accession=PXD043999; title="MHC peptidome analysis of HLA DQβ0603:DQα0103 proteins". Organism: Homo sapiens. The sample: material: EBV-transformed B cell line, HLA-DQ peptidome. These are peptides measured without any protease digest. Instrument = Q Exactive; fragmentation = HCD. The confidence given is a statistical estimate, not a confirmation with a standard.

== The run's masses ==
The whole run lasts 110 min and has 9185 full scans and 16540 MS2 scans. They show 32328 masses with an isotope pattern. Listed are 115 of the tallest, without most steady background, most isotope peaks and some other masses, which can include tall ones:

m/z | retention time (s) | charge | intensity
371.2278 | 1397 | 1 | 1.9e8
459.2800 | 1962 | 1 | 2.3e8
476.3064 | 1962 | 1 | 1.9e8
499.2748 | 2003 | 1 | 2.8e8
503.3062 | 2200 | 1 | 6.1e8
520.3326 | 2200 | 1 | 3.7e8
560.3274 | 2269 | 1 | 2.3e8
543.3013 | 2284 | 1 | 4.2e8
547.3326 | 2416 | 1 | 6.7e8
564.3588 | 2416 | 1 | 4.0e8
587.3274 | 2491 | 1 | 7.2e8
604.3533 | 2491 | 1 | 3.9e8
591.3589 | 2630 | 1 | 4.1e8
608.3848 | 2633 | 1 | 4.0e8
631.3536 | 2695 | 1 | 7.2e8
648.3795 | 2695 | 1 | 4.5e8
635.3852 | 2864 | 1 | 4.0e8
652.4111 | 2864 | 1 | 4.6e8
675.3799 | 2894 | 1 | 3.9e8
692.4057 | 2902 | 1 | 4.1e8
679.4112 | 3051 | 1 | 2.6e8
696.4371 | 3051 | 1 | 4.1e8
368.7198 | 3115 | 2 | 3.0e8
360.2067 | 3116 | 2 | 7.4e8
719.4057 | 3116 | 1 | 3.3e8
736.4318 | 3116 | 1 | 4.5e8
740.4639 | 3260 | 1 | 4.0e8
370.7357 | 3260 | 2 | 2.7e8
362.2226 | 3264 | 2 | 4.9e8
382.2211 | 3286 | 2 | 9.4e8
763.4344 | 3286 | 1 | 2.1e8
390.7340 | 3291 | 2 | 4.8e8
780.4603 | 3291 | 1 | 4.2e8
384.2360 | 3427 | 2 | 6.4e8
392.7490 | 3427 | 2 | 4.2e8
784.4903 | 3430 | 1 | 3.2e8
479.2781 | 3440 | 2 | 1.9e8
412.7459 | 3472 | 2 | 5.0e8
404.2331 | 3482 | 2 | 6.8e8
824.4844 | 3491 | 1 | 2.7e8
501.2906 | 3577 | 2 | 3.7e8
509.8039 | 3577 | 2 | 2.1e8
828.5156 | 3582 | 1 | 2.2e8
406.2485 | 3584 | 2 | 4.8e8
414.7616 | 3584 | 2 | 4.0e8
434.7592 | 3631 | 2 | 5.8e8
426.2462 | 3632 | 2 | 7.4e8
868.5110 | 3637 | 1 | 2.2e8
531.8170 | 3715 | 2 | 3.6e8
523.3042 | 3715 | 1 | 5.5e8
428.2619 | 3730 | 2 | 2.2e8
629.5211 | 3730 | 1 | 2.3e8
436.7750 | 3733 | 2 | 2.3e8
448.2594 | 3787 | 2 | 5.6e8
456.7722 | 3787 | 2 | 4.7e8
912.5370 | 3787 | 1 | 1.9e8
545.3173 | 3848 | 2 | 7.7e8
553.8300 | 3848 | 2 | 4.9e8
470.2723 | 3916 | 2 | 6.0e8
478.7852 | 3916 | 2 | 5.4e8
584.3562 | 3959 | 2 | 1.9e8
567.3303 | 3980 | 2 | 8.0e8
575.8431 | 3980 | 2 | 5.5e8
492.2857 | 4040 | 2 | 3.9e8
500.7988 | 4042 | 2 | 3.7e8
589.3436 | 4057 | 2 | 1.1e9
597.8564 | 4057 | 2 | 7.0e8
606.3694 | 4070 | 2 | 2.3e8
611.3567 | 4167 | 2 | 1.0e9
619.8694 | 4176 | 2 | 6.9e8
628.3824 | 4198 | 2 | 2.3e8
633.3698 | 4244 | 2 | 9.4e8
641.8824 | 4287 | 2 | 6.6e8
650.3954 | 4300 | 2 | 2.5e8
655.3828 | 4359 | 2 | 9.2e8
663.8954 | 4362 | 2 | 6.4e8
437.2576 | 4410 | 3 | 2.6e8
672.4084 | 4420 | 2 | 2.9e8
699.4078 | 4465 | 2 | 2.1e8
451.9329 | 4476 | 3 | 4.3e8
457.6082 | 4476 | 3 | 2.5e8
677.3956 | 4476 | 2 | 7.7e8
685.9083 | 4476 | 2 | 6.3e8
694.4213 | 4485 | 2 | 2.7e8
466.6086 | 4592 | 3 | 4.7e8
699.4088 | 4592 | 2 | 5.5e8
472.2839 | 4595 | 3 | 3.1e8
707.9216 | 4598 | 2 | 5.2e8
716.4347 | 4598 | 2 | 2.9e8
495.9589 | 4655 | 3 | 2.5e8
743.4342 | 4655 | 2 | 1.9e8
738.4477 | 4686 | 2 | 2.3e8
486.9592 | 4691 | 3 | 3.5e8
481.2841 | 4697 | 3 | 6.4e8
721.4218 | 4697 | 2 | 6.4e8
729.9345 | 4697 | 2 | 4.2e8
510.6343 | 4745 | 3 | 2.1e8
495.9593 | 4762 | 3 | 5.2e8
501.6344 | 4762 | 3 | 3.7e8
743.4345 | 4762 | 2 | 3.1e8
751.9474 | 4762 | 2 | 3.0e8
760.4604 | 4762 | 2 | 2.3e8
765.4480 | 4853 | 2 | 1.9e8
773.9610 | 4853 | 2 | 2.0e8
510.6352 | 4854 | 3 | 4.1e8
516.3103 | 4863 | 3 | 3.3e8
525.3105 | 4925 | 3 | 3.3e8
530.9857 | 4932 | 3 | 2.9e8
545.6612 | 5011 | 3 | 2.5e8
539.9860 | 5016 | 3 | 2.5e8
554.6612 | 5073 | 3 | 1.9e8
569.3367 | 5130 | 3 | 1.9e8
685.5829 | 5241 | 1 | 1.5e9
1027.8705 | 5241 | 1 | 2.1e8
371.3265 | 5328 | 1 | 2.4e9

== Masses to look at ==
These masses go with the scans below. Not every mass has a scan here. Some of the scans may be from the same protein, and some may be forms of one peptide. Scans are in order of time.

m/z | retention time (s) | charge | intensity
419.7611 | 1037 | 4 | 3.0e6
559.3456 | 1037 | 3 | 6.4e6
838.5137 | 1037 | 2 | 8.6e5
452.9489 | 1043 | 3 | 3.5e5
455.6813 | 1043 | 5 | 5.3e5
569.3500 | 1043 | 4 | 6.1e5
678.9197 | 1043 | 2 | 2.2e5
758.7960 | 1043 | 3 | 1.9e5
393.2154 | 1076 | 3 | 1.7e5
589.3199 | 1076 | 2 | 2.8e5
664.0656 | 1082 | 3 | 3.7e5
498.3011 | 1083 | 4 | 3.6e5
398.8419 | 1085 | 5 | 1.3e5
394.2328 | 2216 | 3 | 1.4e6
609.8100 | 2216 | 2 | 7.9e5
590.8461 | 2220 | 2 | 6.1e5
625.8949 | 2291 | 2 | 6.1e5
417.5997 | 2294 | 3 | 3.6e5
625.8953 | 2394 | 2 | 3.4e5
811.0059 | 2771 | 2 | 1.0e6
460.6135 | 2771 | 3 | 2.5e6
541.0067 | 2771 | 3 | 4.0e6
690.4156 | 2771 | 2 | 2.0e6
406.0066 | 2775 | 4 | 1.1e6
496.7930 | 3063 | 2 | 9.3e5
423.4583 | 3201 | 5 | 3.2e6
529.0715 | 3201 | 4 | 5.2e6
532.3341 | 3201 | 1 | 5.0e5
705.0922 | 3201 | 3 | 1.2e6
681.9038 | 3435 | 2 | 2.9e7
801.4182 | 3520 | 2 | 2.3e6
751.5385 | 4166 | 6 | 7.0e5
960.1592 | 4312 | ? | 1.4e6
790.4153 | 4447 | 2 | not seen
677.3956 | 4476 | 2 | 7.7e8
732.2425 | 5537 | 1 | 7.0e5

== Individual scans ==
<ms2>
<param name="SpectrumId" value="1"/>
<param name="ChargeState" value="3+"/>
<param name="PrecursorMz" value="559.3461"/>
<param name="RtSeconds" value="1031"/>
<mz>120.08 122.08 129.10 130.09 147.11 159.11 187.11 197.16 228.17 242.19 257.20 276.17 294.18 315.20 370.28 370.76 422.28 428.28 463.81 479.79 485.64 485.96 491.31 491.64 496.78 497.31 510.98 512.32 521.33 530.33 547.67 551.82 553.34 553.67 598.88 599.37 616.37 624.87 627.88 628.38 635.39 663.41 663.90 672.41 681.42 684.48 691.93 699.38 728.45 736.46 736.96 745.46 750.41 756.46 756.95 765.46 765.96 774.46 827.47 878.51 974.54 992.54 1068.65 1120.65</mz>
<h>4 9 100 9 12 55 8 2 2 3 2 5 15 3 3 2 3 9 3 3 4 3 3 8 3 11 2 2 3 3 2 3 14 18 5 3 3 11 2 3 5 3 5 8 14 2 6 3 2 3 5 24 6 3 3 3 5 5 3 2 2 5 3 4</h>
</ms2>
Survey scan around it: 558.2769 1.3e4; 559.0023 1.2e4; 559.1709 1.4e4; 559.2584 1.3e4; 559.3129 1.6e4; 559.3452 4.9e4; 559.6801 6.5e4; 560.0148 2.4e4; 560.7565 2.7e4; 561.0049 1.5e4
Leading candidate: SVKIKKNKDNVKFK (0.99)
Source protein: Large ribosomal subunit protein eL38 (RPL38, P63173)
Peak assignments: 129.10 -> y1-H2O | 159.11 -> a2 | 745.46 -> y12++ | 553.67 -> p-NH3+++ | 294.18 -> y2 | 553.34 -> p-H2O+++ | 681.42 -> y11++ | 147.11 -> y1 | 497.31 -> y12+++ | 624.87 -> y10++ | 428.28 -> b4 | 130.09 -> y1-NH3 | 672.41 -> y11-H2O++ | 187.11 -> b2 | 750.41 -> y6 | 691.93 -> b12++ | 736.96 -> y12-NH3++ | 992.54 -> y8 | 635.39 -> y5 | 276.17 -> y2-H2O | 765.96 -> b13++ iso1 | 120.08 -> F immonium | 1120.65 -> y9 | 736.46 -> y12-H2O++ | 463.81 -> b8++ | 496.78 -> y8++ | 242.19 -> int(KI) | 530.33 -> y13+++ | 756.95 -> b13-NH3++ | 370.28 -> int(KIK) | 422.28 -> y3 | 765.46 -> b13++ | 756.46 -> b13-H2O++ | 551.82 -> y9-H2O++ | 315.20 -> b3 | 628.38 -> b11++ iso1 | 878.51 -> y7 | 627.88 -> b11++ | 228.17 -> int(VK) | 512.32 -> b9-H2O++ | 257.20 -> int(KK) | 974.54 -> y8-H2O | 684.48 -> b6

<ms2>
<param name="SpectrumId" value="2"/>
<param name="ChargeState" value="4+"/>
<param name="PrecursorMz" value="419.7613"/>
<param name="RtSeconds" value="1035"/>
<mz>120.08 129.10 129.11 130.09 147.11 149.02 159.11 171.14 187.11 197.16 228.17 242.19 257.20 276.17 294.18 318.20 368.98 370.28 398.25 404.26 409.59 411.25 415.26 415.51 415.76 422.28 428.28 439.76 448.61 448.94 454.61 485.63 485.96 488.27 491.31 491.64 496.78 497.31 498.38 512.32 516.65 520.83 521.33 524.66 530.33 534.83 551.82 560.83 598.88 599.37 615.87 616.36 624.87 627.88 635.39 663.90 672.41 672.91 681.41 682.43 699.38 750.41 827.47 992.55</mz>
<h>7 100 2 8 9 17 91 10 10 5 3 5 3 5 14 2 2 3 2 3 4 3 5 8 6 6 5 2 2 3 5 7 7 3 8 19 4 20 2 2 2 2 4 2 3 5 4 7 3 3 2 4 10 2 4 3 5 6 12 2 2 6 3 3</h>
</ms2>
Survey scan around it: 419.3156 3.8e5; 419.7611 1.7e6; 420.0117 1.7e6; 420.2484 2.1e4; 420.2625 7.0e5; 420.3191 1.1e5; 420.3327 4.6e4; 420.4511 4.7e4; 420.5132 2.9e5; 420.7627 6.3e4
The same neutral mass as scan 1, at another charge and at about the same time. Shared peaks include scan 1's y5, y6, y8, y8++, y10++, y11++, y12+++ and y13+++.
Leading candidate: SVKIKKNKDNVKFK (0.99)
Source protein: Large ribosomal subunit protein eL38 (RPL38, P63173)
Peak assignments: 129.10 -> y1-H2O | 159.11 -> a2 | 497.31 -> y12+++ | 294.18 -> y2 | 681.41 -> y11++ | 624.87 -> y10++ | 187.11 -> b2 | 147.11 -> y1 | 130.09 -> y1-NH3 | 415.51 -> p-NH3++++ | 560.83 -> y9++ | 120.08 -> F immonium | 415.76 -> p-NH3++++ iso1 | 672.91 -> y11-NH3++ | 422.28 -> y3 | 750.41 -> y6 | 276.17 -> y2-H2O | 242.19 -> int(KI) | 454.61 -> y11+++ | 428.28 -> b4 | 415.26 -> p-H2O++++ | 672.41 -> y11-H2O++ | 496.78 -> y8++ | 635.39 -> y5 | 551.82 -> y9-H2O++ | 616.36 -> y10-NH3++ | 530.33 -> y13+++ | 370.28 -> int(KIK) | 992.55 -> y8 | 228.17 -> int(VK) | 404.26 -> y3-H2O | 488.27 -> y8-NH3++ | 257.20 -> int(KK) | 615.87 -> y10-H2O++ | 439.76 -> y7++ | 627.88 -> b11++ | 498.38 -> int(KIKK) | 512.32 -> b9-H2O++ | 318.20 -> y5++

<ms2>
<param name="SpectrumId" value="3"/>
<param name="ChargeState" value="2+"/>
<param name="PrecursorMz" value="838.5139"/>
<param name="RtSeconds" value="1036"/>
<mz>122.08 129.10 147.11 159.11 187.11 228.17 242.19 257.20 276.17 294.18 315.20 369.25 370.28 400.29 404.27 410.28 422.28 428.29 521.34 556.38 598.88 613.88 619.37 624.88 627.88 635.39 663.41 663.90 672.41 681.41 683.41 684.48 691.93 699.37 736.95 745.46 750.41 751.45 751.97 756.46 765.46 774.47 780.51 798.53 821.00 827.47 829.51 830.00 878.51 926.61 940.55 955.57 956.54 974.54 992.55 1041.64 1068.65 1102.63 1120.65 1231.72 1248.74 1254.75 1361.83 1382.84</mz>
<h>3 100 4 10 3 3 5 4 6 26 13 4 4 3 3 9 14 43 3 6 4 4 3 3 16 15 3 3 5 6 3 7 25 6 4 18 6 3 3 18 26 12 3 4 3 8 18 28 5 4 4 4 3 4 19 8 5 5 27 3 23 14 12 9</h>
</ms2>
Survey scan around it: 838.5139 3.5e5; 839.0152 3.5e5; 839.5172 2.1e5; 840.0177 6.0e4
Same neutral mass as scan 2, at another charge and at about the same time. Recurring here: scan 2's y1, y2, y3, y5, y6, y8, y10++ and y11++.
Leading candidate: SVKIKKNKDNVKFK (0.99)
Source protein: Large ribosomal subunit protein eL38 (RPL38, P63173)
Peak assignments: 129.10 -> y1-H2O | 428.29 -> b4 | 830.00 -> p-NH3++ | 1120.65 -> y9 | 765.46 -> b13++ | 294.18 -> y2 | 691.93 -> b12++ | 1248.74 -> y10 | 992.55 -> y8 | 756.46 -> b13-H2O++ | 829.51 -> p-H2O++ | 745.46 -> y12++ | 627.88 -> b11++ | 635.39 -> y5 | 1254.75 -> b11 | 422.28 -> y3 | 315.20 -> b3 | 1361.83 -> y11 | 159.11 -> a2 | 1382.84 -> b12 | 410.28 -> b4-H2O | 1041.64 -> b9 | 684.48 -> b6 | 750.41 -> y6 | 681.41 -> y11++ | 276.17 -> y2-H2O | 556.38 -> b5 | 878.51 -> y7 | 672.41 -> y11-H2O++ | 1102.63 -> y9-H2O | 242.19 -> int(KI) | 926.61 -> b8 | 974.54 -> y8-H2O | 370.28 -> int(KIK) | 257.20 -> int(KK) | 147.11 -> y1 | 736.95 -> y12-NH3++ | 798.53 -> b7 | 404.27 -> y3-H2O | 187.11 -> b2 | 400.29 -> a4 | 683.41 -> b12-NH3++ | 619.37 -> b11-NH3++ | 1231.72 -> y10-NH3 | 780.51 -> b7-H2O | 624.88 -> y10++ | 228.17 -> int(VK) | 521.34 -> y4

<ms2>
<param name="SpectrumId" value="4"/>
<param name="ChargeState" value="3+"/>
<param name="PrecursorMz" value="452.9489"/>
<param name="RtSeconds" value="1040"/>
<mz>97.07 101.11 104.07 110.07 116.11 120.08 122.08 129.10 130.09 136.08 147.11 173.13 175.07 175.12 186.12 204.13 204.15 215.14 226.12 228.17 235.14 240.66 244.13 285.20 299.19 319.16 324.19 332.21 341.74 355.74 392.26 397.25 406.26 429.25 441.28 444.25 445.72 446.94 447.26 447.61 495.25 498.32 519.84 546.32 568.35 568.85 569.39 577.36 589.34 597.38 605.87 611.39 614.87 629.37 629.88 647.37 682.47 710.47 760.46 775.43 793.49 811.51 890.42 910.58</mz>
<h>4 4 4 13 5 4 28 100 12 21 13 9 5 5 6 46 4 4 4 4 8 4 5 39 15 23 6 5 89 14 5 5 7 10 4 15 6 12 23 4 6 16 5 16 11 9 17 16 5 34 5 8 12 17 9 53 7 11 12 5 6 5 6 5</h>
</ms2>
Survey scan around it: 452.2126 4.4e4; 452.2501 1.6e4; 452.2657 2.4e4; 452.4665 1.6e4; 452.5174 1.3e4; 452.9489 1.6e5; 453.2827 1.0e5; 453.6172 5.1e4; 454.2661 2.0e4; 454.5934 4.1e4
Leading candidate: VGRKGVITVKDGK (0.99)
Source protein: 60 kDa heat shock protein, mitochondrial (HSPD1, P10809)
Peak assignments: 129.10 -> a2 | 647.37 -> y6 | 204.13 -> y2 | 597.38 -> b6 | 319.16 -> y3 | 447.26 -> y4 | 569.39 -> a6 | 577.36 -> b11++ | 498.32 -> b5 | 546.32 -> y5 | 299.19 -> b6++ | 444.25 -> int(TVKD) | 355.74 -> b7++ | 147.11 -> y1 | 760.46 -> y7 | 130.09 -> y1-NH3 | 446.94 -> p-H2O+++ | 710.47 -> b7 | 568.35 -> b11-H2O++ | 429.25 -> y4-H2O | 568.85 -> b11-NH3++ | 682.47 -> a7 | 406.26 -> b8++ | 324.19 -> y6++ | 186.12 -> y2-H2O | 397.25 -> b8-H2O++ | 244.13 -> int(KD) | 605.87 -> b12++ | 811.51 -> b8 | 910.58 -> b9 | 519.84 -> b10++ | 215.14 -> int(IT) | 228.17 -> int(VK) | 240.66 -> b5-H2O++ | 101.11 -> K immonium

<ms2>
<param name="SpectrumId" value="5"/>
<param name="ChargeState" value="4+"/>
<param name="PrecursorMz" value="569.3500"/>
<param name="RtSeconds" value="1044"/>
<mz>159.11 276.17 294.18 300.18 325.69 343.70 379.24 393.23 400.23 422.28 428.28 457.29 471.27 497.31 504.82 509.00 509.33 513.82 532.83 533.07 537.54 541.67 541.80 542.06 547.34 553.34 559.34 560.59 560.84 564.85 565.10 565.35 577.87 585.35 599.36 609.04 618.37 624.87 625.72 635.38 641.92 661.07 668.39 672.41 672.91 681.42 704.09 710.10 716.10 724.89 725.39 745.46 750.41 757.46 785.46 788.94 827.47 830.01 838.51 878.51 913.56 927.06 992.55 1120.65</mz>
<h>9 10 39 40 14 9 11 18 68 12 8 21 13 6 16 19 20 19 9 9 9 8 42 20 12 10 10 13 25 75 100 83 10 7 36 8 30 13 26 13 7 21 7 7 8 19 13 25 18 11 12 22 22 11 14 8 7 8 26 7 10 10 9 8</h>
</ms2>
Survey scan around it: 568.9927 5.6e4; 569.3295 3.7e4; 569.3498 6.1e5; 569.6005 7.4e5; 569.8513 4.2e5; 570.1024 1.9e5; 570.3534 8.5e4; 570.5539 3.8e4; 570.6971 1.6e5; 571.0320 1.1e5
Compared with scan 1, this peptide measures about 598.35 Da heavier. Recurring here: scan 1's y6, y7, y8, y9, y10++, y11++, y12++ and y12+++. Moved by the same mass, divided by the ion's charge: that scan's b2 to 785.46 (b7 here), b3 to 913.56 (b8 here), b11++ to 927.06 (b16++ here).
Leading candidate: RKDAKSVKIKKNKDNVKFK (0.99)
Source protein: Large ribosomal subunit protein eL38 (RPL38, P63173)
Peak assignments: 565.10 -> p-NH3++++ | 565.35 -> p-NH3++++ iso1 | 564.85 -> p-H2O++++ | 400.23 -> b3 | 300.18 -> b5++ | 294.18 -> y2 | 599.36 -> b5 | 618.37 -> b16+++ | 838.51 -> y14++ | 625.72 -> y16+++ | 710.10 -> b18+++ | 745.46 -> y12++ | 750.41 -> y6 | 457.29 -> b8++ | 661.07 -> b17+++ | 509.33 -> b13+++ iso1 | 681.42 -> y11++ | 509.00 -> b13+++ | 513.82 -> b9++ | 393.23 -> b7++ | 504.82 -> b9-H2O++ | 785.46 -> b7 | 635.38 -> y5 | 624.87 -> y10++ | 471.27 -> b4 | 547.34 -> b14+++ | 422.28 -> y3 | 757.46 -> a7 | 276.17 -> y2-H2O | 927.06 -> b16++ | 577.87 -> b10++ | 559.34 -> y14+++ | 913.56 -> b8 | 992.55 -> y8 | 343.70 -> b6++ | 428.28 -> b11+++ | 672.91 -> y11-NH3++ | 1120.65 -> y9 | 830.01 -> y14-NH3++ | 668.39 -> b6-H2O | 585.35 -> b15+++ | 641.92 -> b11++ | 878.51 -> y7 | 672.41 -> y11-H2O++ | 497.31 -> y12+++

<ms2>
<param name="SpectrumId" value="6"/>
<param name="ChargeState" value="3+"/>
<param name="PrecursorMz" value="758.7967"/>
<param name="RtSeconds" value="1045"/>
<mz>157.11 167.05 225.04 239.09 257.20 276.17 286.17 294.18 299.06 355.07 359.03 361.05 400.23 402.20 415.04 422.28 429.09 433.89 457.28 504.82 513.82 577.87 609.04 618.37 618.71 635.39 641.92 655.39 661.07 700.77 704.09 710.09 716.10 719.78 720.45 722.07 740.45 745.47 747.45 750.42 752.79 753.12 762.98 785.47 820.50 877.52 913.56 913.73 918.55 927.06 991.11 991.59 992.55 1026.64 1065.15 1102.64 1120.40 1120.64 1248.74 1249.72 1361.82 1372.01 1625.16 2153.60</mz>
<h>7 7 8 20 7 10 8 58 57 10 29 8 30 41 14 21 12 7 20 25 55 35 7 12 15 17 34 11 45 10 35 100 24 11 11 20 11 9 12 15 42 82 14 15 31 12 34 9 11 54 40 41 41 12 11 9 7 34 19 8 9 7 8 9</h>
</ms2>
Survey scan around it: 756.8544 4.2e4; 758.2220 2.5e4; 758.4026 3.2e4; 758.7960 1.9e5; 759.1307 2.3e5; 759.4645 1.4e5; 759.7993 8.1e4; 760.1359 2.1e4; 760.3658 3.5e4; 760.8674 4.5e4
The same neutral mass as scan 5, in a different charge state and at about the same time. Shared peaks include that scan's b16++, y2, y3, y5, y6, y8, y9 and y12++.
Leading candidate: RKDAKSVKIKKNKDNVKFK (0.99)
Source protein: Large ribosomal subunit protein eL38 (RPL38, P63173)
Peak assignments: 753.12 -> p-NH3+++ | 294.18 -> y2 | 513.82 -> b9++ | 927.06 -> b16++ | 752.79 -> p-H2O+++ | 992.55 -> y8 | 402.20 -> int(DAKS) | 991.11 -> b17++ | 577.87 -> b10++ | 1120.64 -> y9 | 913.56 -> b8 | 641.92 -> b11++ | 820.50 -> b14++ | 400.23 -> b3 | 504.82 -> b9-H2O++ | 422.28 -> y3 | 457.28 -> b8++ | 1248.74 -> y10 | 635.39 -> y5 | 750.42 -> y6 | 785.47 -> b7 | 762.98 -> b13++ | 618.37 -> y5-NH3 | 877.52 -> b15++ | 1026.64 -> b9 | 918.55 -> b16-NH3++ | 276.17 -> y2-H2O | 1102.64 -> y9-H2O | 745.47 -> y12++ | 1361.82 -> y11 | 257.20 -> int(KK)

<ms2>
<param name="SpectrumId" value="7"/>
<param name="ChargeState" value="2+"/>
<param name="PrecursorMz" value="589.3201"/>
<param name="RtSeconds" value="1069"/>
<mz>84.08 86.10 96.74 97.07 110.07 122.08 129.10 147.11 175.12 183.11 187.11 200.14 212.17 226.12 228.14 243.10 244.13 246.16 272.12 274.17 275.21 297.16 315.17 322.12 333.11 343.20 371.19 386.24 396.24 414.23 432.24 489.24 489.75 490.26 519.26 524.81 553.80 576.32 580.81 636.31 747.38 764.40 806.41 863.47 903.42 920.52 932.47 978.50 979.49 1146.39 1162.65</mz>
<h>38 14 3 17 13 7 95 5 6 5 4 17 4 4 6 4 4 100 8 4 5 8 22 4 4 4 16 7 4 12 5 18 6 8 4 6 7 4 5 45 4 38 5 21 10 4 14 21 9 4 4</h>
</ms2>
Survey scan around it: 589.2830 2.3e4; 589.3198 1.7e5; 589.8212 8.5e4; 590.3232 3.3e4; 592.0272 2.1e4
Leading candidate: AKDVKFGADAR (0.99)
Source protein: 60 kDa heat shock protein, mitochondrial (HSPD1, P10809)
Peak assignments: 246.16 -> y2 | 636.31 -> y6 | 764.40 -> y7 | 84.08 -> K-NH3 immonium | 315.17 -> b3 | 978.50 -> y9 | 863.47 -> y8 | 489.24 -> y5 | 200.14 -> b2 | 414.23 -> b4 | 297.16 -> b3-H2O | 553.80 -> y10++ | 386.24 -> a4 | 175.12 -> y1 | 489.75 -> y9++ | 432.24 -> y8++ | 183.11 -> b2-NH3 | 580.81 -> p-NH3++ | 343.20 -> int(KDV) | 747.38 -> y7-NH3 | 244.13 -> int(KD)

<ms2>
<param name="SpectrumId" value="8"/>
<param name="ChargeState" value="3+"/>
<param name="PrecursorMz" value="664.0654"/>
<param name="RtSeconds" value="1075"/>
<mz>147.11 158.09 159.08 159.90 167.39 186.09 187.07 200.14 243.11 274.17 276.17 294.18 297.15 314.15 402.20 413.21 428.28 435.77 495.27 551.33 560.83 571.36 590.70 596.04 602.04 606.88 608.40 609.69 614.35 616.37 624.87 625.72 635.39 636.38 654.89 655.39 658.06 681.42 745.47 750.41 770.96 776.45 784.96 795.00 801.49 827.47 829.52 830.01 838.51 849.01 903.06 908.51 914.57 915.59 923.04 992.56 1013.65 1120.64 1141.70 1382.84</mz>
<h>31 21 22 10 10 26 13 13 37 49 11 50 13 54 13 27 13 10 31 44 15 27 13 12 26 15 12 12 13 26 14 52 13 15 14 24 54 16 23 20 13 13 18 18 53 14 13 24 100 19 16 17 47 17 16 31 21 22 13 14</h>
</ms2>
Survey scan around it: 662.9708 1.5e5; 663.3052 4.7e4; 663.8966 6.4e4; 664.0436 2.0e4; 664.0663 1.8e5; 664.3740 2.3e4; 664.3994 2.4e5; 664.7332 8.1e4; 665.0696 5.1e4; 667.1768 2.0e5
Against scan 6, this peptide measures about 284.19 Da lighter. Shared peaks include that scan's y2, y5, y6, y8, y9 and y12++. Moved by the same mass, divided by the ion's charge: scan 6's b10++ to 435.77 (b8++ here), b16++ to 784.96 (b14++ here), b17++ to 849.01 (b15++ here).
Leading candidate: DAKSVKIKKNKDNVKFK (0.99)
Source protein: Large ribosomal subunit protein eL38 (RPL38, P63173)
Peak assignments: 838.51 -> y14++ | 658.06 -> p-H2O+++ | 625.72 -> y16+++ | 294.18 -> y2 | 147.11 -> y1 | 992.56 -> y8 | 602.04 -> y15+++ | 616.37 -> y10-NH3++ | 830.01 -> y14-NH3++ | 745.47 -> y12++ | 1120.64 -> y9 | 159.08 -> a2 | 750.41 -> y6 | 849.01 -> b15++ | 795.00 -> y13++ | 784.96 -> b14++ | 681.42 -> y11++ | 560.83 -> y9++ | 624.87 -> y10++ | 776.45 -> b14-NH3++ | 297.15 -> b3-H2O | 200.14 -> int(AK) | 635.39 -> y5 | 829.52 -> y14-H2O++ | 402.20 -> b4 | 187.07 -> b2 | 428.28 -> int(SVKI) | 276.17 -> y2-H2O | 435.77 -> b8++

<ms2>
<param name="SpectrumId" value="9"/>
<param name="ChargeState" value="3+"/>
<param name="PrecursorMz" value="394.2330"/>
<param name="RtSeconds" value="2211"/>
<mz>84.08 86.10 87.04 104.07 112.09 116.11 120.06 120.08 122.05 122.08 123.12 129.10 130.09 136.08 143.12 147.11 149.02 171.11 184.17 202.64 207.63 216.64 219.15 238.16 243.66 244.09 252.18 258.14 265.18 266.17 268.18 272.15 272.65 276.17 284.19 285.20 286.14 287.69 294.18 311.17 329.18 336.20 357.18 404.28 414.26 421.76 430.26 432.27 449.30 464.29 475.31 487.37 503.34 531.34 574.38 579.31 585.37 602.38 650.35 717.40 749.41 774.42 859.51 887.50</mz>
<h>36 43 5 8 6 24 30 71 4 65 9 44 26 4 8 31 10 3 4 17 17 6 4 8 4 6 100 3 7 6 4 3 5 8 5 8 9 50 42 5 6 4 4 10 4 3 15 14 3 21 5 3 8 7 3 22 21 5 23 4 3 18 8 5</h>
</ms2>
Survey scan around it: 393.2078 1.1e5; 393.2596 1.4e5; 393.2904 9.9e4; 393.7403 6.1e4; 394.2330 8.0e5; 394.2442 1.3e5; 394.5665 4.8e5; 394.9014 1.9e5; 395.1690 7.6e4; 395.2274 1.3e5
Leading candidate: RKFVADGIFK (0.90)
Peak assignments: 120.08 -> F immonium | 129.10 -> y1-H2O | 86.10 -> L/I immonium | 294.18 -> y2 | 84.08 -> K-NH3 immonium | 147.11 -> y1 | 130.09 -> y1-NH3 | 650.35 -> y6 | 579.31 -> y5 | 464.29 -> y4 | 774.42 -> b7 | 207.63 -> b3-H2O++ | 432.27 -> b3 | 404.28 -> a3 | 286.14 -> int(VAD) | 285.20 -> b2 | 276.17 -> y2-H2O | 503.34 -> a4 | 143.12 -> int(VA-CO) | 859.51 -> a8 | 531.34 -> b4 | 216.64 -> b3++ | 112.09 -> R-NH3 immonium | 244.09 -> int(ADG) | 266.17 -> b4++ | 602.38 -> b5 | 887.50 -> b8 | 268.18 -> b2-NH3 | 717.40 -> b6 | 414.26 -> b3-H2O | 357.18 -> int(ADGI) | 171.11 -> int(VA) | 574.38 -> a5

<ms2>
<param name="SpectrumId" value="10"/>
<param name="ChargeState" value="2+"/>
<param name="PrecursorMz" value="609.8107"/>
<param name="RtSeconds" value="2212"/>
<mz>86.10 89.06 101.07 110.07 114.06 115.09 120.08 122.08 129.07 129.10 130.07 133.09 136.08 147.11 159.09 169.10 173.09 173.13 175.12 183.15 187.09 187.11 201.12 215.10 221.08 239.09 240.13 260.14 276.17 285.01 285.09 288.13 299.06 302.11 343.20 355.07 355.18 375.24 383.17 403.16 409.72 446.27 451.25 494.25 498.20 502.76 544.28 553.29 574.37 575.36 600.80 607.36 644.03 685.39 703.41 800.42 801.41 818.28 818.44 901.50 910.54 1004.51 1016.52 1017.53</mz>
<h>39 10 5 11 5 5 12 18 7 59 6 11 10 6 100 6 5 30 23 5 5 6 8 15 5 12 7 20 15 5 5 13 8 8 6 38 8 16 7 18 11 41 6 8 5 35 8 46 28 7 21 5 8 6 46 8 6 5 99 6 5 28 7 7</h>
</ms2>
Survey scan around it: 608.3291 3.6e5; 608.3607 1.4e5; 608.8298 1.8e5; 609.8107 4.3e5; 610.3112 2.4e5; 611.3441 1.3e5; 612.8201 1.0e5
Leading candidate: (ac)-ATWDEKAVTR (0.99)
Source protein: Voltage-gated hydrogen channel 1 (HVCN1, Q96D96)
Peak assignments: 159.09 -> W immonium | 818.44 -> y7 | 553.29 -> y9++ | 703.41 -> y6 | 446.27 -> y4 | 502.76 -> y8++ | 173.13 -> int(VT-CO) | 574.37 -> y5 | 1004.51 -> y8 | 175.12 -> y1 | 600.80 -> p-H2O++ | 260.14 -> int(TW-CO) | 403.16 -> int(TWD) | 375.24 -> y3 | 276.17 -> y2 | 215.10 -> b2 | 288.13 -> int(TW) | 409.72 -> y7++ | 201.12 -> int(VT) | 800.42 -> y7-H2O | 544.28 -> y9-H2O++ | 494.25 -> y8-NH3++ | 302.11 -> int(WD) | 383.17 -> b3-H2O | 685.39 -> y6-H2O | 801.41 -> y7-NH3 | 343.20 -> y6-H2O++ | 187.11 -> a2 | 498.20 -> b4-H2O | 114.06 -> b1

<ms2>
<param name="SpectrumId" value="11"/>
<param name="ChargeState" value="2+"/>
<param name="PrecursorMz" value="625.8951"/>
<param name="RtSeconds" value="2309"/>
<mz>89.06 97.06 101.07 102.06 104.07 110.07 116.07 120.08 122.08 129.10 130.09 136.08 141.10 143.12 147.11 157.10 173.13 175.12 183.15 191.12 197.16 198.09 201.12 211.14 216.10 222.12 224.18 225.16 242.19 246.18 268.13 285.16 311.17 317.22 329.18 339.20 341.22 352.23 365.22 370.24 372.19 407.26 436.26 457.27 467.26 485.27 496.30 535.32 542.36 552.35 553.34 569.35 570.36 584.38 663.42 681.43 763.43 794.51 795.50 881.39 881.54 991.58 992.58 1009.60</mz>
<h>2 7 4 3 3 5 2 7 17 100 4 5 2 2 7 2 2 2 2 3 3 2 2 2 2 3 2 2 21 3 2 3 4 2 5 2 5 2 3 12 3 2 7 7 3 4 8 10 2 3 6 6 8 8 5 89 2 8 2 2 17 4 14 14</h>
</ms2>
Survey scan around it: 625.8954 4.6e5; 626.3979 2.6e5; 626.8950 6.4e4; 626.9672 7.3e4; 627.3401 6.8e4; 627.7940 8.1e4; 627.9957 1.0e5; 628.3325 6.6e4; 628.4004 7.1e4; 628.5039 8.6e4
Leading candidate: LKQSLPPGLAVK (0.99)
Source protein: Large ribosomal subunit protein eL38 (RPL38, P63173)
Peak assignments: 129.10 -> y1-H2O | 681.43 -> y7 | 242.19 -> b2 | 881.54 -> y9 | 992.58 -> y10-NH3 | 1009.60 -> y10 | 370.24 -> b3 | 535.32 -> int(PPGLAV) | 584.38 -> y6 | 570.36 -> b5 | 496.30 -> y10-H2O++ | 794.51 -> y8 | 147.11 -> y1 | 436.26 -> int(PPGLA) | 457.27 -> b4 | 553.34 -> b5-NH3 | 569.35 -> y11++ | 329.18 -> int(QSL) | 341.22 -> y7++ | 130.09 -> y1-NH3 | 101.07 -> Q immonium | 311.17 -> int(QSL-H2O) | 365.22 -> int(LPPG) | 246.18 -> y2 | 552.35 -> b5-H2O | 352.23 -> b3-H2O | 173.13 -> int(SL-CO) | 216.10 -> int(QS) | 317.22 -> y3 | 224.18 -> b2-H2O | 542.36 -> a5 | 201.12 -> int(SL) | 211.14 -> int(LP) | 183.15 -> int(LP-CO) | 225.16 -> b2-NH3 | 339.20 -> int(PGLA) | 198.09 -> int(QS-H2O)

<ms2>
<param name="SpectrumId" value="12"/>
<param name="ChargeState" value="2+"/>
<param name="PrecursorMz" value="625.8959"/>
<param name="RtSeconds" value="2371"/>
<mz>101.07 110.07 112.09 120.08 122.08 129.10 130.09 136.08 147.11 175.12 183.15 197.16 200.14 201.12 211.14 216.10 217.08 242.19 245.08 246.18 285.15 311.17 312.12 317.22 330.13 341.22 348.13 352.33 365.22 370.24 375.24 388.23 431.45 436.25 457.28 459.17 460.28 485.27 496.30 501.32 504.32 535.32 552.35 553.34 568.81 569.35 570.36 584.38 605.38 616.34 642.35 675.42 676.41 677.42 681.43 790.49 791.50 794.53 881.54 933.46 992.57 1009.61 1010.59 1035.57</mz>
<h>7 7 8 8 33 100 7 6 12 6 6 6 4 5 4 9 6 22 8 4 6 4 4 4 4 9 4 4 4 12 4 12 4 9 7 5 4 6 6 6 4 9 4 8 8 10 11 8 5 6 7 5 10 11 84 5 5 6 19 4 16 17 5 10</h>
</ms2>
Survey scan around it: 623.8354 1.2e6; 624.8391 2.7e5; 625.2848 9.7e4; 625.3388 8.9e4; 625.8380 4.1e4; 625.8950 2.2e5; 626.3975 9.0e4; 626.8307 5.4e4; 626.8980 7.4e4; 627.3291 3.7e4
The same precursor as scan 11. Recurring here: that scan's y3, y6, y7, y7++, y8, y9, y10 and y11++.
Leading candidate: LKQSLPPGLAVK (0.99)
Source protein: Large ribosomal subunit protein eL38 (RPL38, P63173)
Peak assignments: 129.10 -> y1-H2O | 681.43 -> y7 | 242.19 -> b2 | 881.54 -> y9 | 1009.61 -> y10 | 992.57 -> y10-NH3 | 370.24 -> b3 | 147.11 -> y1 | 570.36 -> b5 | 569.35 -> y11++ | 341.22 -> y7++ | 216.10 -> int(QS) | 535.32 -> int(PPGLAV) | 553.34 -> b5-NH3 | 584.38 -> y6 | 457.28 -> b4 | 130.09 -> y1-NH3 | 101.07 -> Q immonium | 183.15 -> int(LP-CO) | 496.30 -> y10-H2O++ | 794.53 -> y8 | 201.12 -> int(SL) | 246.18 -> y2 | 552.35 -> b5-H2O | 317.22 -> y3 | 365.22 -> int(LPPG) | 211.14 -> int(LP)

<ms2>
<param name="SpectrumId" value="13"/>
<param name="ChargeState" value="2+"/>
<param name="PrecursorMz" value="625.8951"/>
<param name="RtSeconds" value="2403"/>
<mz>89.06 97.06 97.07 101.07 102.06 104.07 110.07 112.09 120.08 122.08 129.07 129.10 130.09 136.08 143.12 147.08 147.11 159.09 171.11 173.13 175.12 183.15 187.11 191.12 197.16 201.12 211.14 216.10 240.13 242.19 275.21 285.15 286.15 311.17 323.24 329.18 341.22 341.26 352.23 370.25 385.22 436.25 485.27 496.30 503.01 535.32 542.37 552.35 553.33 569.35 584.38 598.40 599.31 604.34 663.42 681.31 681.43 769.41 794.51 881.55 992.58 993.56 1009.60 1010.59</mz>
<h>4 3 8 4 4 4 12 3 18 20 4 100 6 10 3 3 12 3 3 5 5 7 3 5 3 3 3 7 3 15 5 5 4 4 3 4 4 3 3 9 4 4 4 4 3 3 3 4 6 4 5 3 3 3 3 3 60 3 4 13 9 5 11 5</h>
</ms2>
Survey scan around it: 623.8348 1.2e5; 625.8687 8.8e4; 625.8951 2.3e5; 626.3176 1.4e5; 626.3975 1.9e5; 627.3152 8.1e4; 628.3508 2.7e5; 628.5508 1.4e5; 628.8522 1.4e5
The same precursor as scan 11, but 2 min later. Recurring here: scan 11's y1, y6, y7, y7++, y8, y9, y10 and y11++.
Leading candidate: LKQSLPPGLAVK (0.99)
Source protein: Large ribosomal subunit protein eL38 (RPL38, P63173)
Peak assignments: 129.10 -> y1-H2O | 681.43 -> y7 | 242.19 -> b2 | 881.55 -> y9 | 147.11 -> y1 | 1009.60 -> y10 | 370.25 -> b3 | 992.58 -> y10-NH3 | 553.33 -> b5-NH3 | 130.09 -> y1-NH3 | 584.38 -> y6 | 569.35 -> y11++ | 341.22 -> y7++ | 101.07 -> Q immonium | 311.17 -> int(QSL-H2O) | 329.18 -> int(QSL) | 794.51 -> y8 | 436.25 -> int(PPGLA) | 496.30 -> y10-H2O++ | 552.35 -> b5-H2O | 535.32 -> int(PPGLAV) | 352.23 -> b3-H2O

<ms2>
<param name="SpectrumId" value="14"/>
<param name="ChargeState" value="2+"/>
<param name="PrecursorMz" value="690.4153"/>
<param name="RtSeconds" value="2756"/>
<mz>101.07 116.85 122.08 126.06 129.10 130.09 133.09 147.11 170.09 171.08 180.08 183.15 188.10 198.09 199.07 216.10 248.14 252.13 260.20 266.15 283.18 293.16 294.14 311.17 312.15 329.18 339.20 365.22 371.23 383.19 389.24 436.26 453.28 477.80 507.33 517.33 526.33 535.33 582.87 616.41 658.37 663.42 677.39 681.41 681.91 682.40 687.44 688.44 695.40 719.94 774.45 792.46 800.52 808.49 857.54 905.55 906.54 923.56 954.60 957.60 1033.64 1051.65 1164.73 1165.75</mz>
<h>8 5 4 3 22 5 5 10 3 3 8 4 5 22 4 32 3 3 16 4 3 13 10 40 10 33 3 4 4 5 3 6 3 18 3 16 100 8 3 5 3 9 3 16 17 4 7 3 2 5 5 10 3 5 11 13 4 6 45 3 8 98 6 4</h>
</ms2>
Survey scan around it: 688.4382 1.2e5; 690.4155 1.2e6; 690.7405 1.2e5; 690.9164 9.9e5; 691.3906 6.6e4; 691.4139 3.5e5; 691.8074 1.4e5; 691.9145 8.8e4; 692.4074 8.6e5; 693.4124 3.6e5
Leading candidate: QSLPPGLAVKELK (0.99)
Source protein: Large ribosomal subunit protein eL38 (RPL38, P63173)
Peak assignments: 526.33 -> y10++ | 1051.65 -> y10 | 954.60 -> y9 | 311.17 -> b3-H2O | 329.18 -> b3 | 216.10 -> b2 | 129.10 -> y1-H2O | 198.09 -> b2-H2O | 477.80 -> y9++ | 681.91 -> p-NH3++ | 260.20 -> y2 | 681.41 -> p-H2O++ | 857.54 -> y8 | 147.11 -> y1 | 312.15 -> b3-NH3 | 101.07 -> a1 | 535.33 -> int(PPGLAV) | 1033.64 -> y10-H2O | 687.44 -> y6 | 436.26 -> int(PPGLA) | 1164.73 -> y11 | 188.10 -> a2 | 616.41 -> y5 | 130.09 -> y1-NH3 | 199.07 -> b2-NH3 | 365.22 -> int(LPPG) | 371.23 -> y3-H2O | 582.87 -> y11++ | 800.52 -> y7 | 389.24 -> y3 | 252.13 -> int(PPG) | 339.20 -> int(PGLA)

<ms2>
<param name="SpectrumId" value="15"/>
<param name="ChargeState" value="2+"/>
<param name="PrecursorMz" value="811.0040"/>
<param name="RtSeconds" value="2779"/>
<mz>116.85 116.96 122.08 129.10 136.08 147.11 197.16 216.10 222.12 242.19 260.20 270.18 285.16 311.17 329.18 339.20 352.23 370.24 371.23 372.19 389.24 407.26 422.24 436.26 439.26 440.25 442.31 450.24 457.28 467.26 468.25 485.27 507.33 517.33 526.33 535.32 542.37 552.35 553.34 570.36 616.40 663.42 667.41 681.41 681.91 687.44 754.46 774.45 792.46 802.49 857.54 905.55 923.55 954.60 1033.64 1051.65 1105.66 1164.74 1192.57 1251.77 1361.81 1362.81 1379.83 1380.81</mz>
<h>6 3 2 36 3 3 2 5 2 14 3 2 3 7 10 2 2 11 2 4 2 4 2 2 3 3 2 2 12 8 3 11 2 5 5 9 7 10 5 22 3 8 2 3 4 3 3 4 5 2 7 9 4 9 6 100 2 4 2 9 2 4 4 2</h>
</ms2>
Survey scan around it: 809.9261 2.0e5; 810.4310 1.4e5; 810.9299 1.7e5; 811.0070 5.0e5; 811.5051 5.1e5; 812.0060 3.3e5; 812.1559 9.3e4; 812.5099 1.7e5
Against scan 14, this peptide measures about 241.18 Da heavier. Recurring here: scan 14's y3, y5, y6, y8, y9, y10, y10++ and y11. Shifted by that mass: that scan's b2 to 457.28 (b4 here), b3 to 570.36 (b5 here).
Leading candidate: LKQSLPPGLAVKELK (0.99)
Source protein: Large ribosomal subunit protein eL38 (RPL38, P63173)
Peak assignments: 1051.65 -> y10 | 129.10 -> y1-H2O | 570.36 -> b5 | 242.19 -> b2 | 457.28 -> b4 | 370.24 -> b3 | 329.18 -> int(QSL) | 552.35 -> b5-H2O | 1251.77 -> y12 | 954.60 -> y9 | 535.32 -> int(PPGLAV) | 311.17 -> int(QSL-H2O) | 542.37 -> a5 | 857.54 -> y8 | 1033.64 -> y10-H2O | 216.10 -> int(QS) | 526.33 -> y10++ | 553.34 -> b5-NH3 | 517.33 -> y4 | 1362.81 -> y13-NH3 | 681.91 -> y13-NH3++ | 1164.74 -> y11 | 1379.83 -> y13 | 260.20 -> y2 | 439.26 -> b4-H2O | 440.25 -> b4-NH3 | 147.11 -> y1 | 754.46 -> y14++ | 681.41 -> b13++ | 687.44 -> y6 | 616.40 -> y5 | 371.23 -> y3-H2O | 389.24 -> y3 | 436.26 -> int(PPGLA) | 667.41 -> b6 | 802.49 -> p-NH3++ | 339.20 -> int(PGLA) | 352.23 -> b3-H2O | 1361.81 -> b13

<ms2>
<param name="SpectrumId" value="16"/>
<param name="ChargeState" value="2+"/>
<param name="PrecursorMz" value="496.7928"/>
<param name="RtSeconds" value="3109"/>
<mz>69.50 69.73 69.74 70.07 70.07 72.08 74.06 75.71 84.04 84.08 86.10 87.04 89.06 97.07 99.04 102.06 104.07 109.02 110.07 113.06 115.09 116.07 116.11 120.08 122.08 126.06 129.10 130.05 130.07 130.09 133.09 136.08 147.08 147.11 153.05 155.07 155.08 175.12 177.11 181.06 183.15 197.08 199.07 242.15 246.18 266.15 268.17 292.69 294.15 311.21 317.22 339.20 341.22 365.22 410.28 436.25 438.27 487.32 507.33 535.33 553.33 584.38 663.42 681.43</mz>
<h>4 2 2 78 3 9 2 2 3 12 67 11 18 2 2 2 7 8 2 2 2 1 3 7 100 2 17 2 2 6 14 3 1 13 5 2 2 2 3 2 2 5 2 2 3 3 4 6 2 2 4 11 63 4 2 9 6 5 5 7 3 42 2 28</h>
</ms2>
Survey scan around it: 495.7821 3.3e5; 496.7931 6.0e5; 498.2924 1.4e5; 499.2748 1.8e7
Relative to scan 11, the neutral mass is about 258.20 Da lighter. Shared peaks include scan 11's y1, y2, y3, y6, y7 and y7++. Moved by the same mass: that scan's b4 to 199.07 (b2 here).
Leading candidate: (pyro)-QSLPPGLAVK (0.90)
Source protein: Large ribosomal subunit protein eL38 (RPL38, P63173)
Peak assignments: 70.07 -> P immonium | 86.10 -> L/I immonium | 341.22 -> y7++ | 584.38 -> y6 | 681.43 -> y7 | 129.10 -> y1-H2O | 147.11 -> y1 | 84.08 -> K-NH3 immonium | 339.20 -> int(PGLA) | 72.08 -> V immonium | 436.25 -> int(PPGLA) | 535.33 -> int(PPGLAV) | 292.69 -> y6++ | 130.09 -> y1-NH3 | 438.27 -> int(PGLAV) | 487.32 -> y5 | 268.17 -> int(PGL) | 317.22 -> y3 | 365.22 -> int(LPPG) | 246.18 -> y2 | 84.04 -> a1 | 155.08 -> int(PG) | 294.15 -> b3-H2O | 181.06 -> b2-H2O | 242.15 -> int(GLA) | 199.07 -> b2

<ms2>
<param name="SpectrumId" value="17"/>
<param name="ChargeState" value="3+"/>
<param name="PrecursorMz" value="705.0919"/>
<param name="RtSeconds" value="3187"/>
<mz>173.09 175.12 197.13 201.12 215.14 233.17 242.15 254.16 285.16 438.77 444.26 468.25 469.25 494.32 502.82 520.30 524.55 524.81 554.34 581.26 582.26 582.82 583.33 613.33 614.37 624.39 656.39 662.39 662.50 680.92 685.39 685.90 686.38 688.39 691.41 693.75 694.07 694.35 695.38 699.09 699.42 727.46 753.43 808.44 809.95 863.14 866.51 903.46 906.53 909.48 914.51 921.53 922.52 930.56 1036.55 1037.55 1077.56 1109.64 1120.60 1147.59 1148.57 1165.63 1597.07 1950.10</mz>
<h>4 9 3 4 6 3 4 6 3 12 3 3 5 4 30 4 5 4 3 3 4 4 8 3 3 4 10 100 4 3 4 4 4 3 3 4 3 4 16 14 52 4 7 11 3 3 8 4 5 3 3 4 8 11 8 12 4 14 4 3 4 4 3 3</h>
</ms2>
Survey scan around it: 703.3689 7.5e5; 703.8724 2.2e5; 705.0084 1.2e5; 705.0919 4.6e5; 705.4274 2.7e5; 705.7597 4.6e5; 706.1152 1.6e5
Leading candidate: PRKIEEIKDFLLTARRK (0.90)
Source protein: Large ribosomal subunit protein eL38 (RPL38, P63173)
Peak assignments: 699.42 -> p-NH3+++ | 502.82 -> y8++ | 1109.64 -> b9 | 699.09 -> p-H2O+++ | 930.56 -> y15++ | 866.51 -> b7 | 753.43 -> b6 | 254.16 -> b2 | 685.90 -> b11++ iso1 | 727.46 -> y6-NH3 | 685.39 -> b11++ | 494.32 -> y8-NH3++ | 624.39 -> b5 | 614.37 -> y5-NH3 | 680.92 -> y11++ | 1950.10 -> b16-NH3 | 809.95 -> y13++

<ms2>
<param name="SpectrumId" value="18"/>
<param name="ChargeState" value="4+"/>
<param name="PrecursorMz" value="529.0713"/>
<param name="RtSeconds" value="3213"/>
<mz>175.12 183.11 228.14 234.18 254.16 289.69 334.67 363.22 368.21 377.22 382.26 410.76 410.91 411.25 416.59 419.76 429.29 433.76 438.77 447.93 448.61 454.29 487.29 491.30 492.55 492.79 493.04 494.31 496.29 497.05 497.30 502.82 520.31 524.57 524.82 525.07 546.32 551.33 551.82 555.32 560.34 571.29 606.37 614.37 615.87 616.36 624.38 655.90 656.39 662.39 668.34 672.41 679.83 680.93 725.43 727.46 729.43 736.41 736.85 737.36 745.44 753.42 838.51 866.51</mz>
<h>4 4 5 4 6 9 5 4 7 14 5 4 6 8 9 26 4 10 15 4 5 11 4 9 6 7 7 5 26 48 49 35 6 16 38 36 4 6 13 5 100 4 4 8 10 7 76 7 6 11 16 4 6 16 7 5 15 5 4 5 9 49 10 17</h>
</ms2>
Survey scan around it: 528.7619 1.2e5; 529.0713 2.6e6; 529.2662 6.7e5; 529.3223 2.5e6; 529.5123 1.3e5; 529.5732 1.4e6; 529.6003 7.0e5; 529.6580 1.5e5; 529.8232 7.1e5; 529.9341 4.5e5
Same neutral mass as scan 17, at another charge and at about the same time. The peaks in common include scan 17's b2, b5, b6, b7, y8++ and y11++.
Leading candidate: PRKIEEIKDFLLTARRK (0.99)
Source protein: Large ribosomal subunit protein eL38 (RPL38, P63173)
Peak assignments: 560.34 -> y9++ | 624.38 -> b5 | 753.42 -> b6 | 497.30 -> y12+++ | 524.82 -> p-NH3++++ | 525.07 -> p-NH3++++ iso1 | 502.82 -> y8++ | 866.51 -> b7 | 524.57 -> p-H2O++++ | 680.93 -> y11++ | 377.22 -> b6++ | 551.82 -> y9-NH3++ | 454.29 -> y11+++ | 433.76 -> b7++ | 615.87 -> y10-NH3++ | 416.59 -> y10+++ | 745.44 -> y12++ | 614.37 -> y5-NH3 | 725.43 -> a6 | 368.21 -> b6-H2O++ | 551.33 -> y9-H2O++ | 656.39 -> b16+++ | 254.16 -> b2 | 382.26 -> b3 | 727.46 -> y6-NH3 | 494.31 -> y8-NH3++ | 555.32 -> b9++ | 606.37 -> b5-H2O | 429.29 -> y7++ | 546.32 -> b9-H2O++ | 672.41 -> y11-NH3++

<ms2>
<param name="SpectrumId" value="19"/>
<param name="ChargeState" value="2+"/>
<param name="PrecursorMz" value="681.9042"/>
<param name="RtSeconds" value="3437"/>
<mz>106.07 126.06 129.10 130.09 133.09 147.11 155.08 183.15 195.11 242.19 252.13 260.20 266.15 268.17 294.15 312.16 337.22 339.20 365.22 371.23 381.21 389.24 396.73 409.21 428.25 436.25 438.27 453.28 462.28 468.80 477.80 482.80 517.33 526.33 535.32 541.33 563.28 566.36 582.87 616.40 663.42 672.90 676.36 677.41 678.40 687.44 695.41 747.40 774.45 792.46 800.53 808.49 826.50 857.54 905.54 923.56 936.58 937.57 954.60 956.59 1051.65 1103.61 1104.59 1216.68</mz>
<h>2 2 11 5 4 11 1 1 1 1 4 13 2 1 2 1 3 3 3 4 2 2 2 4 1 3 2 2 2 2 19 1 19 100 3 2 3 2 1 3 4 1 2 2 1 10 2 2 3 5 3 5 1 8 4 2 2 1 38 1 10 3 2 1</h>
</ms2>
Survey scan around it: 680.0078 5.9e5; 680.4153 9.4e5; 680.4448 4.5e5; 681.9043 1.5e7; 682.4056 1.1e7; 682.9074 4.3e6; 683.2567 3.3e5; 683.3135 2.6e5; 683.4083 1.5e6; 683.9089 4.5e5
Compared with scan 14, the neutral mass is about 17.02 Da lighter. Shared peaks include that scan's y6, y7, y8, y9, y9++, y10, y10++ and y11++. Moved by the same mass: scan 14's b3 to 312.16.
Leading candidate: (pyro)-QSLPPGLAVKELK (0.99)
Source protein: Large ribosomal subunit protein eL38 (RPL38, P63173)
Peak assignments: 526.33 -> y10++ | 954.60 -> y9 | 477.80 -> y9++ | 260.20 -> y2 | 129.10 -> y1-H2O | 147.11 -> y1 | 1051.65 -> y10 | 687.44 -> y6 | 857.54 -> y8 | 130.09 -> y1-NH3 | 252.13 -> int(PPG) | 409.21 -> b4 | 371.23 -> y3-H2O | 1103.61 -> b11 | 365.22 -> int(LPPG) | 800.53 -> y7 | 616.40 -> y5 | 563.28 -> b6 | 436.25 -> int(PPGLA) | 339.20 -> int(PGLA) | 389.24 -> y3 | 438.27 -> int(PGLAV) | 381.21 -> a4 | 747.40 -> b8 | 294.15 -> b3-H2O | 676.36 -> b7 | 936.58 -> y9-H2O | 468.80 -> y9-H2O++ | 672.90 -> p-H2O++ | 312.16 -> b3 | 242.19 -> y2-H2O | 195.11 -> int(PP) | 155.08 -> int(PG) | 937.57 -> y9-NH3 | 1216.68 -> b12 | 582.87 -> y11++ | 428.25 -> int(AVKE) | 268.17 -> int(PGL)

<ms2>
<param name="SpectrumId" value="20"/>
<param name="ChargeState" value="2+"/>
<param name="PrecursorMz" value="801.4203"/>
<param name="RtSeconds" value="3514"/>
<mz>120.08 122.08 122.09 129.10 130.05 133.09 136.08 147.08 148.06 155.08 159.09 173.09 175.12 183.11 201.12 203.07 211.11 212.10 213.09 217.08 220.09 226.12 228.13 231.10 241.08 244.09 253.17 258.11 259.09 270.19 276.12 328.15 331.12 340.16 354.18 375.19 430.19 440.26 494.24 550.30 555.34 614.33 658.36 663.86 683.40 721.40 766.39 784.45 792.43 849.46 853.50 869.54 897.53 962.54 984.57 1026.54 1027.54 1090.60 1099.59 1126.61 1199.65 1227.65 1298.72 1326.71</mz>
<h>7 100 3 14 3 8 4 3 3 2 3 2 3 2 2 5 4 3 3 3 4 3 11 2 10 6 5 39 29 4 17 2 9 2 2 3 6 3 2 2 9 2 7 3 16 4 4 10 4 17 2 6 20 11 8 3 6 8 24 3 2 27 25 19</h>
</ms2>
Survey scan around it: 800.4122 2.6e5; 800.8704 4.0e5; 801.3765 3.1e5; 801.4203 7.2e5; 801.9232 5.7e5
Leading candidate: ATGGPGAQLGASFLQAR (0.90)
Source protein: Ceroid-lipofuscinosis neuronal protein 6 (CLN6, Q9NWW5)
Peak assignments: 849.46 -> y8 | 962.54 -> y9 | 1090.60 -> y10 | 658.36 -> y13++ | 120.08 -> F immonium | 721.40 -> y6 | 792.43 -> y7 | 175.12 -> y1 | 212.10 -> b3-H2O | 173.09 -> b2 | 155.08 -> b2-H2O | 494.24 -> b7-H2O

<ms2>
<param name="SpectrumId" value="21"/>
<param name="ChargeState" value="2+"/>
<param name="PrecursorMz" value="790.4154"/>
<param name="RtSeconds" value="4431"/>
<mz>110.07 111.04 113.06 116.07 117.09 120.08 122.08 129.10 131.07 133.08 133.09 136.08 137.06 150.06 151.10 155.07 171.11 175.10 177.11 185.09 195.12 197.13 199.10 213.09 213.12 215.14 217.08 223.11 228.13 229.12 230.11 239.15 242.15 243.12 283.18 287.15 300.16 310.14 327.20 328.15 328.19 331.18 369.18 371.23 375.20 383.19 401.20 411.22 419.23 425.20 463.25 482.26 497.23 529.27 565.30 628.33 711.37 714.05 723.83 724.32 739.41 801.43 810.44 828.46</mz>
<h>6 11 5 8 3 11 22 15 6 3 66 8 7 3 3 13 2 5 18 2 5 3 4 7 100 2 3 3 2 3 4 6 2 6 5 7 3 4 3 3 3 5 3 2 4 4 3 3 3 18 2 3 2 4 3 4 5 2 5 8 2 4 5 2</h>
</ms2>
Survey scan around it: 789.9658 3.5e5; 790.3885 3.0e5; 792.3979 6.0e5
Leading candidate: ADITQVTVLDVPDPP (0.99)
Source protein: Neural cell adhesion molecule L1-like protein (CHL1, O00533)
Peak assignments: 213.12 -> y2 | 425.20 -> y4 | 116.07 -> y1 | 810.44 -> b8-H2O | 711.37 -> b7-H2O | 529.27 -> b5 | 628.33 -> b6 | 383.19 -> b4-H2O | 310.14 -> y3-H2O | 401.20 -> b4 | 328.15 -> y3 | 328.19 -> int(VLD) | 300.16 -> b3 | 828.46 -> b8

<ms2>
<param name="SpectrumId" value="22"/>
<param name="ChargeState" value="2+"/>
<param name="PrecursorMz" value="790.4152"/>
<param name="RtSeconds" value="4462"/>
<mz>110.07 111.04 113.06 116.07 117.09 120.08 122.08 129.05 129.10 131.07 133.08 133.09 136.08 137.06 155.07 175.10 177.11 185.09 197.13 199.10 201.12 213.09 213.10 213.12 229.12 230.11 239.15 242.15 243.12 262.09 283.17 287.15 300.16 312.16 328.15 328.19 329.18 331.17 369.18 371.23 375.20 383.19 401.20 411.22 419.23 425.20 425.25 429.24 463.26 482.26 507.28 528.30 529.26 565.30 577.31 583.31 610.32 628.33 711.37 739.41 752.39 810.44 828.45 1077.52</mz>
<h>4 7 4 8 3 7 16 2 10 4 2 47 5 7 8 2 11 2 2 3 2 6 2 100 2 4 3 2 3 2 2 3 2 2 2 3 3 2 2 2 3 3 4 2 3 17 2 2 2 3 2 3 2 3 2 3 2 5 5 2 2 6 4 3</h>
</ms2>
Same precursor as scan 21. Recurring here: scan 21's b4, b5, b6, b8, y1, y2, y3 and y4.
Leading candidate: ADITQVTVLDVPDPP (0.99)
Source protein: Neural cell adhesion molecule L1-like protein (CHL1, O00533)
Peak assignments: 213.12 -> y2 | 425.20 -> y4 | 116.07 -> y1 | 810.44 -> b8-H2O | 213.09 -> int(PD) | 628.33 -> b6 | 711.37 -> b7-H2O | 230.11 -> int(TQ) | 828.45 -> b8 | 401.20 -> b4 | 383.19 -> b4-H2O | 329.18 -> int(TQV) | 328.19 -> int(VLD) | 201.12 -> int(VT) | 610.32 -> b6-H2O | 229.12 -> int(DI) | 529.26 -> b5 | 300.16 -> b3 | 328.15 -> y3 | 429.24 -> int(TVLD) | 312.16 -> int(DVP) | 185.09 -> int(PD-CO) | 197.13 -> int(VP)

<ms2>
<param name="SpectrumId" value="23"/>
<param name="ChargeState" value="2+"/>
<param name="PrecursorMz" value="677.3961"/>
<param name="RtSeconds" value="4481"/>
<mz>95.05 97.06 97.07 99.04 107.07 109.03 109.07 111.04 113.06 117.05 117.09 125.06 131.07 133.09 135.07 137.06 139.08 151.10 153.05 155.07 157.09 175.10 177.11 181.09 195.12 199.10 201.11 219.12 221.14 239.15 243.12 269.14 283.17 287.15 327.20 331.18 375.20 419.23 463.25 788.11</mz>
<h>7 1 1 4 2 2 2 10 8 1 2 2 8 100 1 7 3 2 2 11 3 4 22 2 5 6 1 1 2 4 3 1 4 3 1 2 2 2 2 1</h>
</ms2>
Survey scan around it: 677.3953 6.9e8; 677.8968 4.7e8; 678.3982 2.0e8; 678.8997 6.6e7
Leading candidate: unidentified

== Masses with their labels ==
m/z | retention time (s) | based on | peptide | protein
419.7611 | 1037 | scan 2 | SVKIKKNKDNVKFK | RPL38
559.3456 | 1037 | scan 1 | SVKIKKNKDNVKFK | RPL38
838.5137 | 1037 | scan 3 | SVKIKKNKDNVKFK | RPL38
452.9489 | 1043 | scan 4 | VGRKGVITVKDGK | HSPD1
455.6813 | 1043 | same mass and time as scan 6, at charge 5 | RKDAKSVKIKKNKDNVKFK | RPL38
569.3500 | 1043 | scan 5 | RKDAKSVKIKKNKDNVKFK | RPL38
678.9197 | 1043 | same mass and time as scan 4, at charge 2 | VGRKGVITVKDGK | HSPD1
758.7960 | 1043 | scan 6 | RKDAKSVKIKKNKDNVKFK | RPL38
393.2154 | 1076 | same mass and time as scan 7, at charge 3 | AKDVKFGADAR | HSPD1
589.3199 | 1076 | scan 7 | AKDVKFGADAR | HSPD1
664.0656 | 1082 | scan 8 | DAKSVKIKKNKDNVKFK | RPL38
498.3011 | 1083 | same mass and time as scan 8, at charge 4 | DAKSVKIKKNKDNVKFK | RPL38
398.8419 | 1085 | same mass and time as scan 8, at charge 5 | DAKSVKIKKNKDNVKFK | RPL38
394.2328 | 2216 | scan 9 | RKFVADGIFK | -
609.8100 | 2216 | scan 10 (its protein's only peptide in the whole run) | (ac)-ATWDEKAVTR | HVCN1 (rests on one peptide)
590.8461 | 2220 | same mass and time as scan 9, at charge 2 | RKFVADGIFK | -
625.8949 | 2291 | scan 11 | LKQSLPPGLAVK | RPL38
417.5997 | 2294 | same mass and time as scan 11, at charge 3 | LKQSLPPGLAVK | RPL38
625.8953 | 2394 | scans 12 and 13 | LKQSLPPGLAVK | RPL38
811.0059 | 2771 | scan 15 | LKQSLPPGLAVKELK | RPL38
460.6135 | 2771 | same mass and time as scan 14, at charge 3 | QSLPPGLAVKELK | RPL38
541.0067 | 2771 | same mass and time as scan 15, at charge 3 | LKQSLPPGLAVKELK | RPL38
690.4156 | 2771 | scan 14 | QSLPPGLAVKELK | RPL38
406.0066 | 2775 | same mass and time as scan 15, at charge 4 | LKQSLPPGLAVKELK | RPL38
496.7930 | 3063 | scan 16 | (pyro)-QSLPPGLAVK | RPL38
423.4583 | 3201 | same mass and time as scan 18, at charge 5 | PRKIEEIKDFLLTARRK | RPL38
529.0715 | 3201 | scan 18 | PRKIEEIKDFLLTARRK | RPL38
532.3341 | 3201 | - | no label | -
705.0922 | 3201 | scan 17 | PRKIEEIKDFLLTARRK | RPL38
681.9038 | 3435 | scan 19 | (pyro)-QSLPPGLAVKELK | RPL38
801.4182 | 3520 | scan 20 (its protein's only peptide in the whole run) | ATGGPGAQLGASFLQAR | CLN6 (rests on one peptide)
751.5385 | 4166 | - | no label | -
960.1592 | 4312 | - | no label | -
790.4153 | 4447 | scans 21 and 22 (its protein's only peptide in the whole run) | ADITQVTVLDVPDPP | CHL1 (rests on one peptide)
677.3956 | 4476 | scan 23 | probably a PEG-type polymer or detergent, one of a series 44.026 Da apart in neutral mass | -
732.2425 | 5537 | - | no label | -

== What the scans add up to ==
- Scans 1, 2, 3, 5, 6, 8, 11, 12, 13, 14, 15, 16, 17, 18 and 19: 8 peptides of Large ribosomal subunit protein eL38 (RPL38, P63173). These scans cover residues 2-35 and 56-70 of its 70 residues.
- Scans 4 and 7: 2 peptides of 60 kDa heat shock protein, mitochondrial (HSPD1, P10809). These scans cover residues 27-37 and 193-205 of its 573 residues.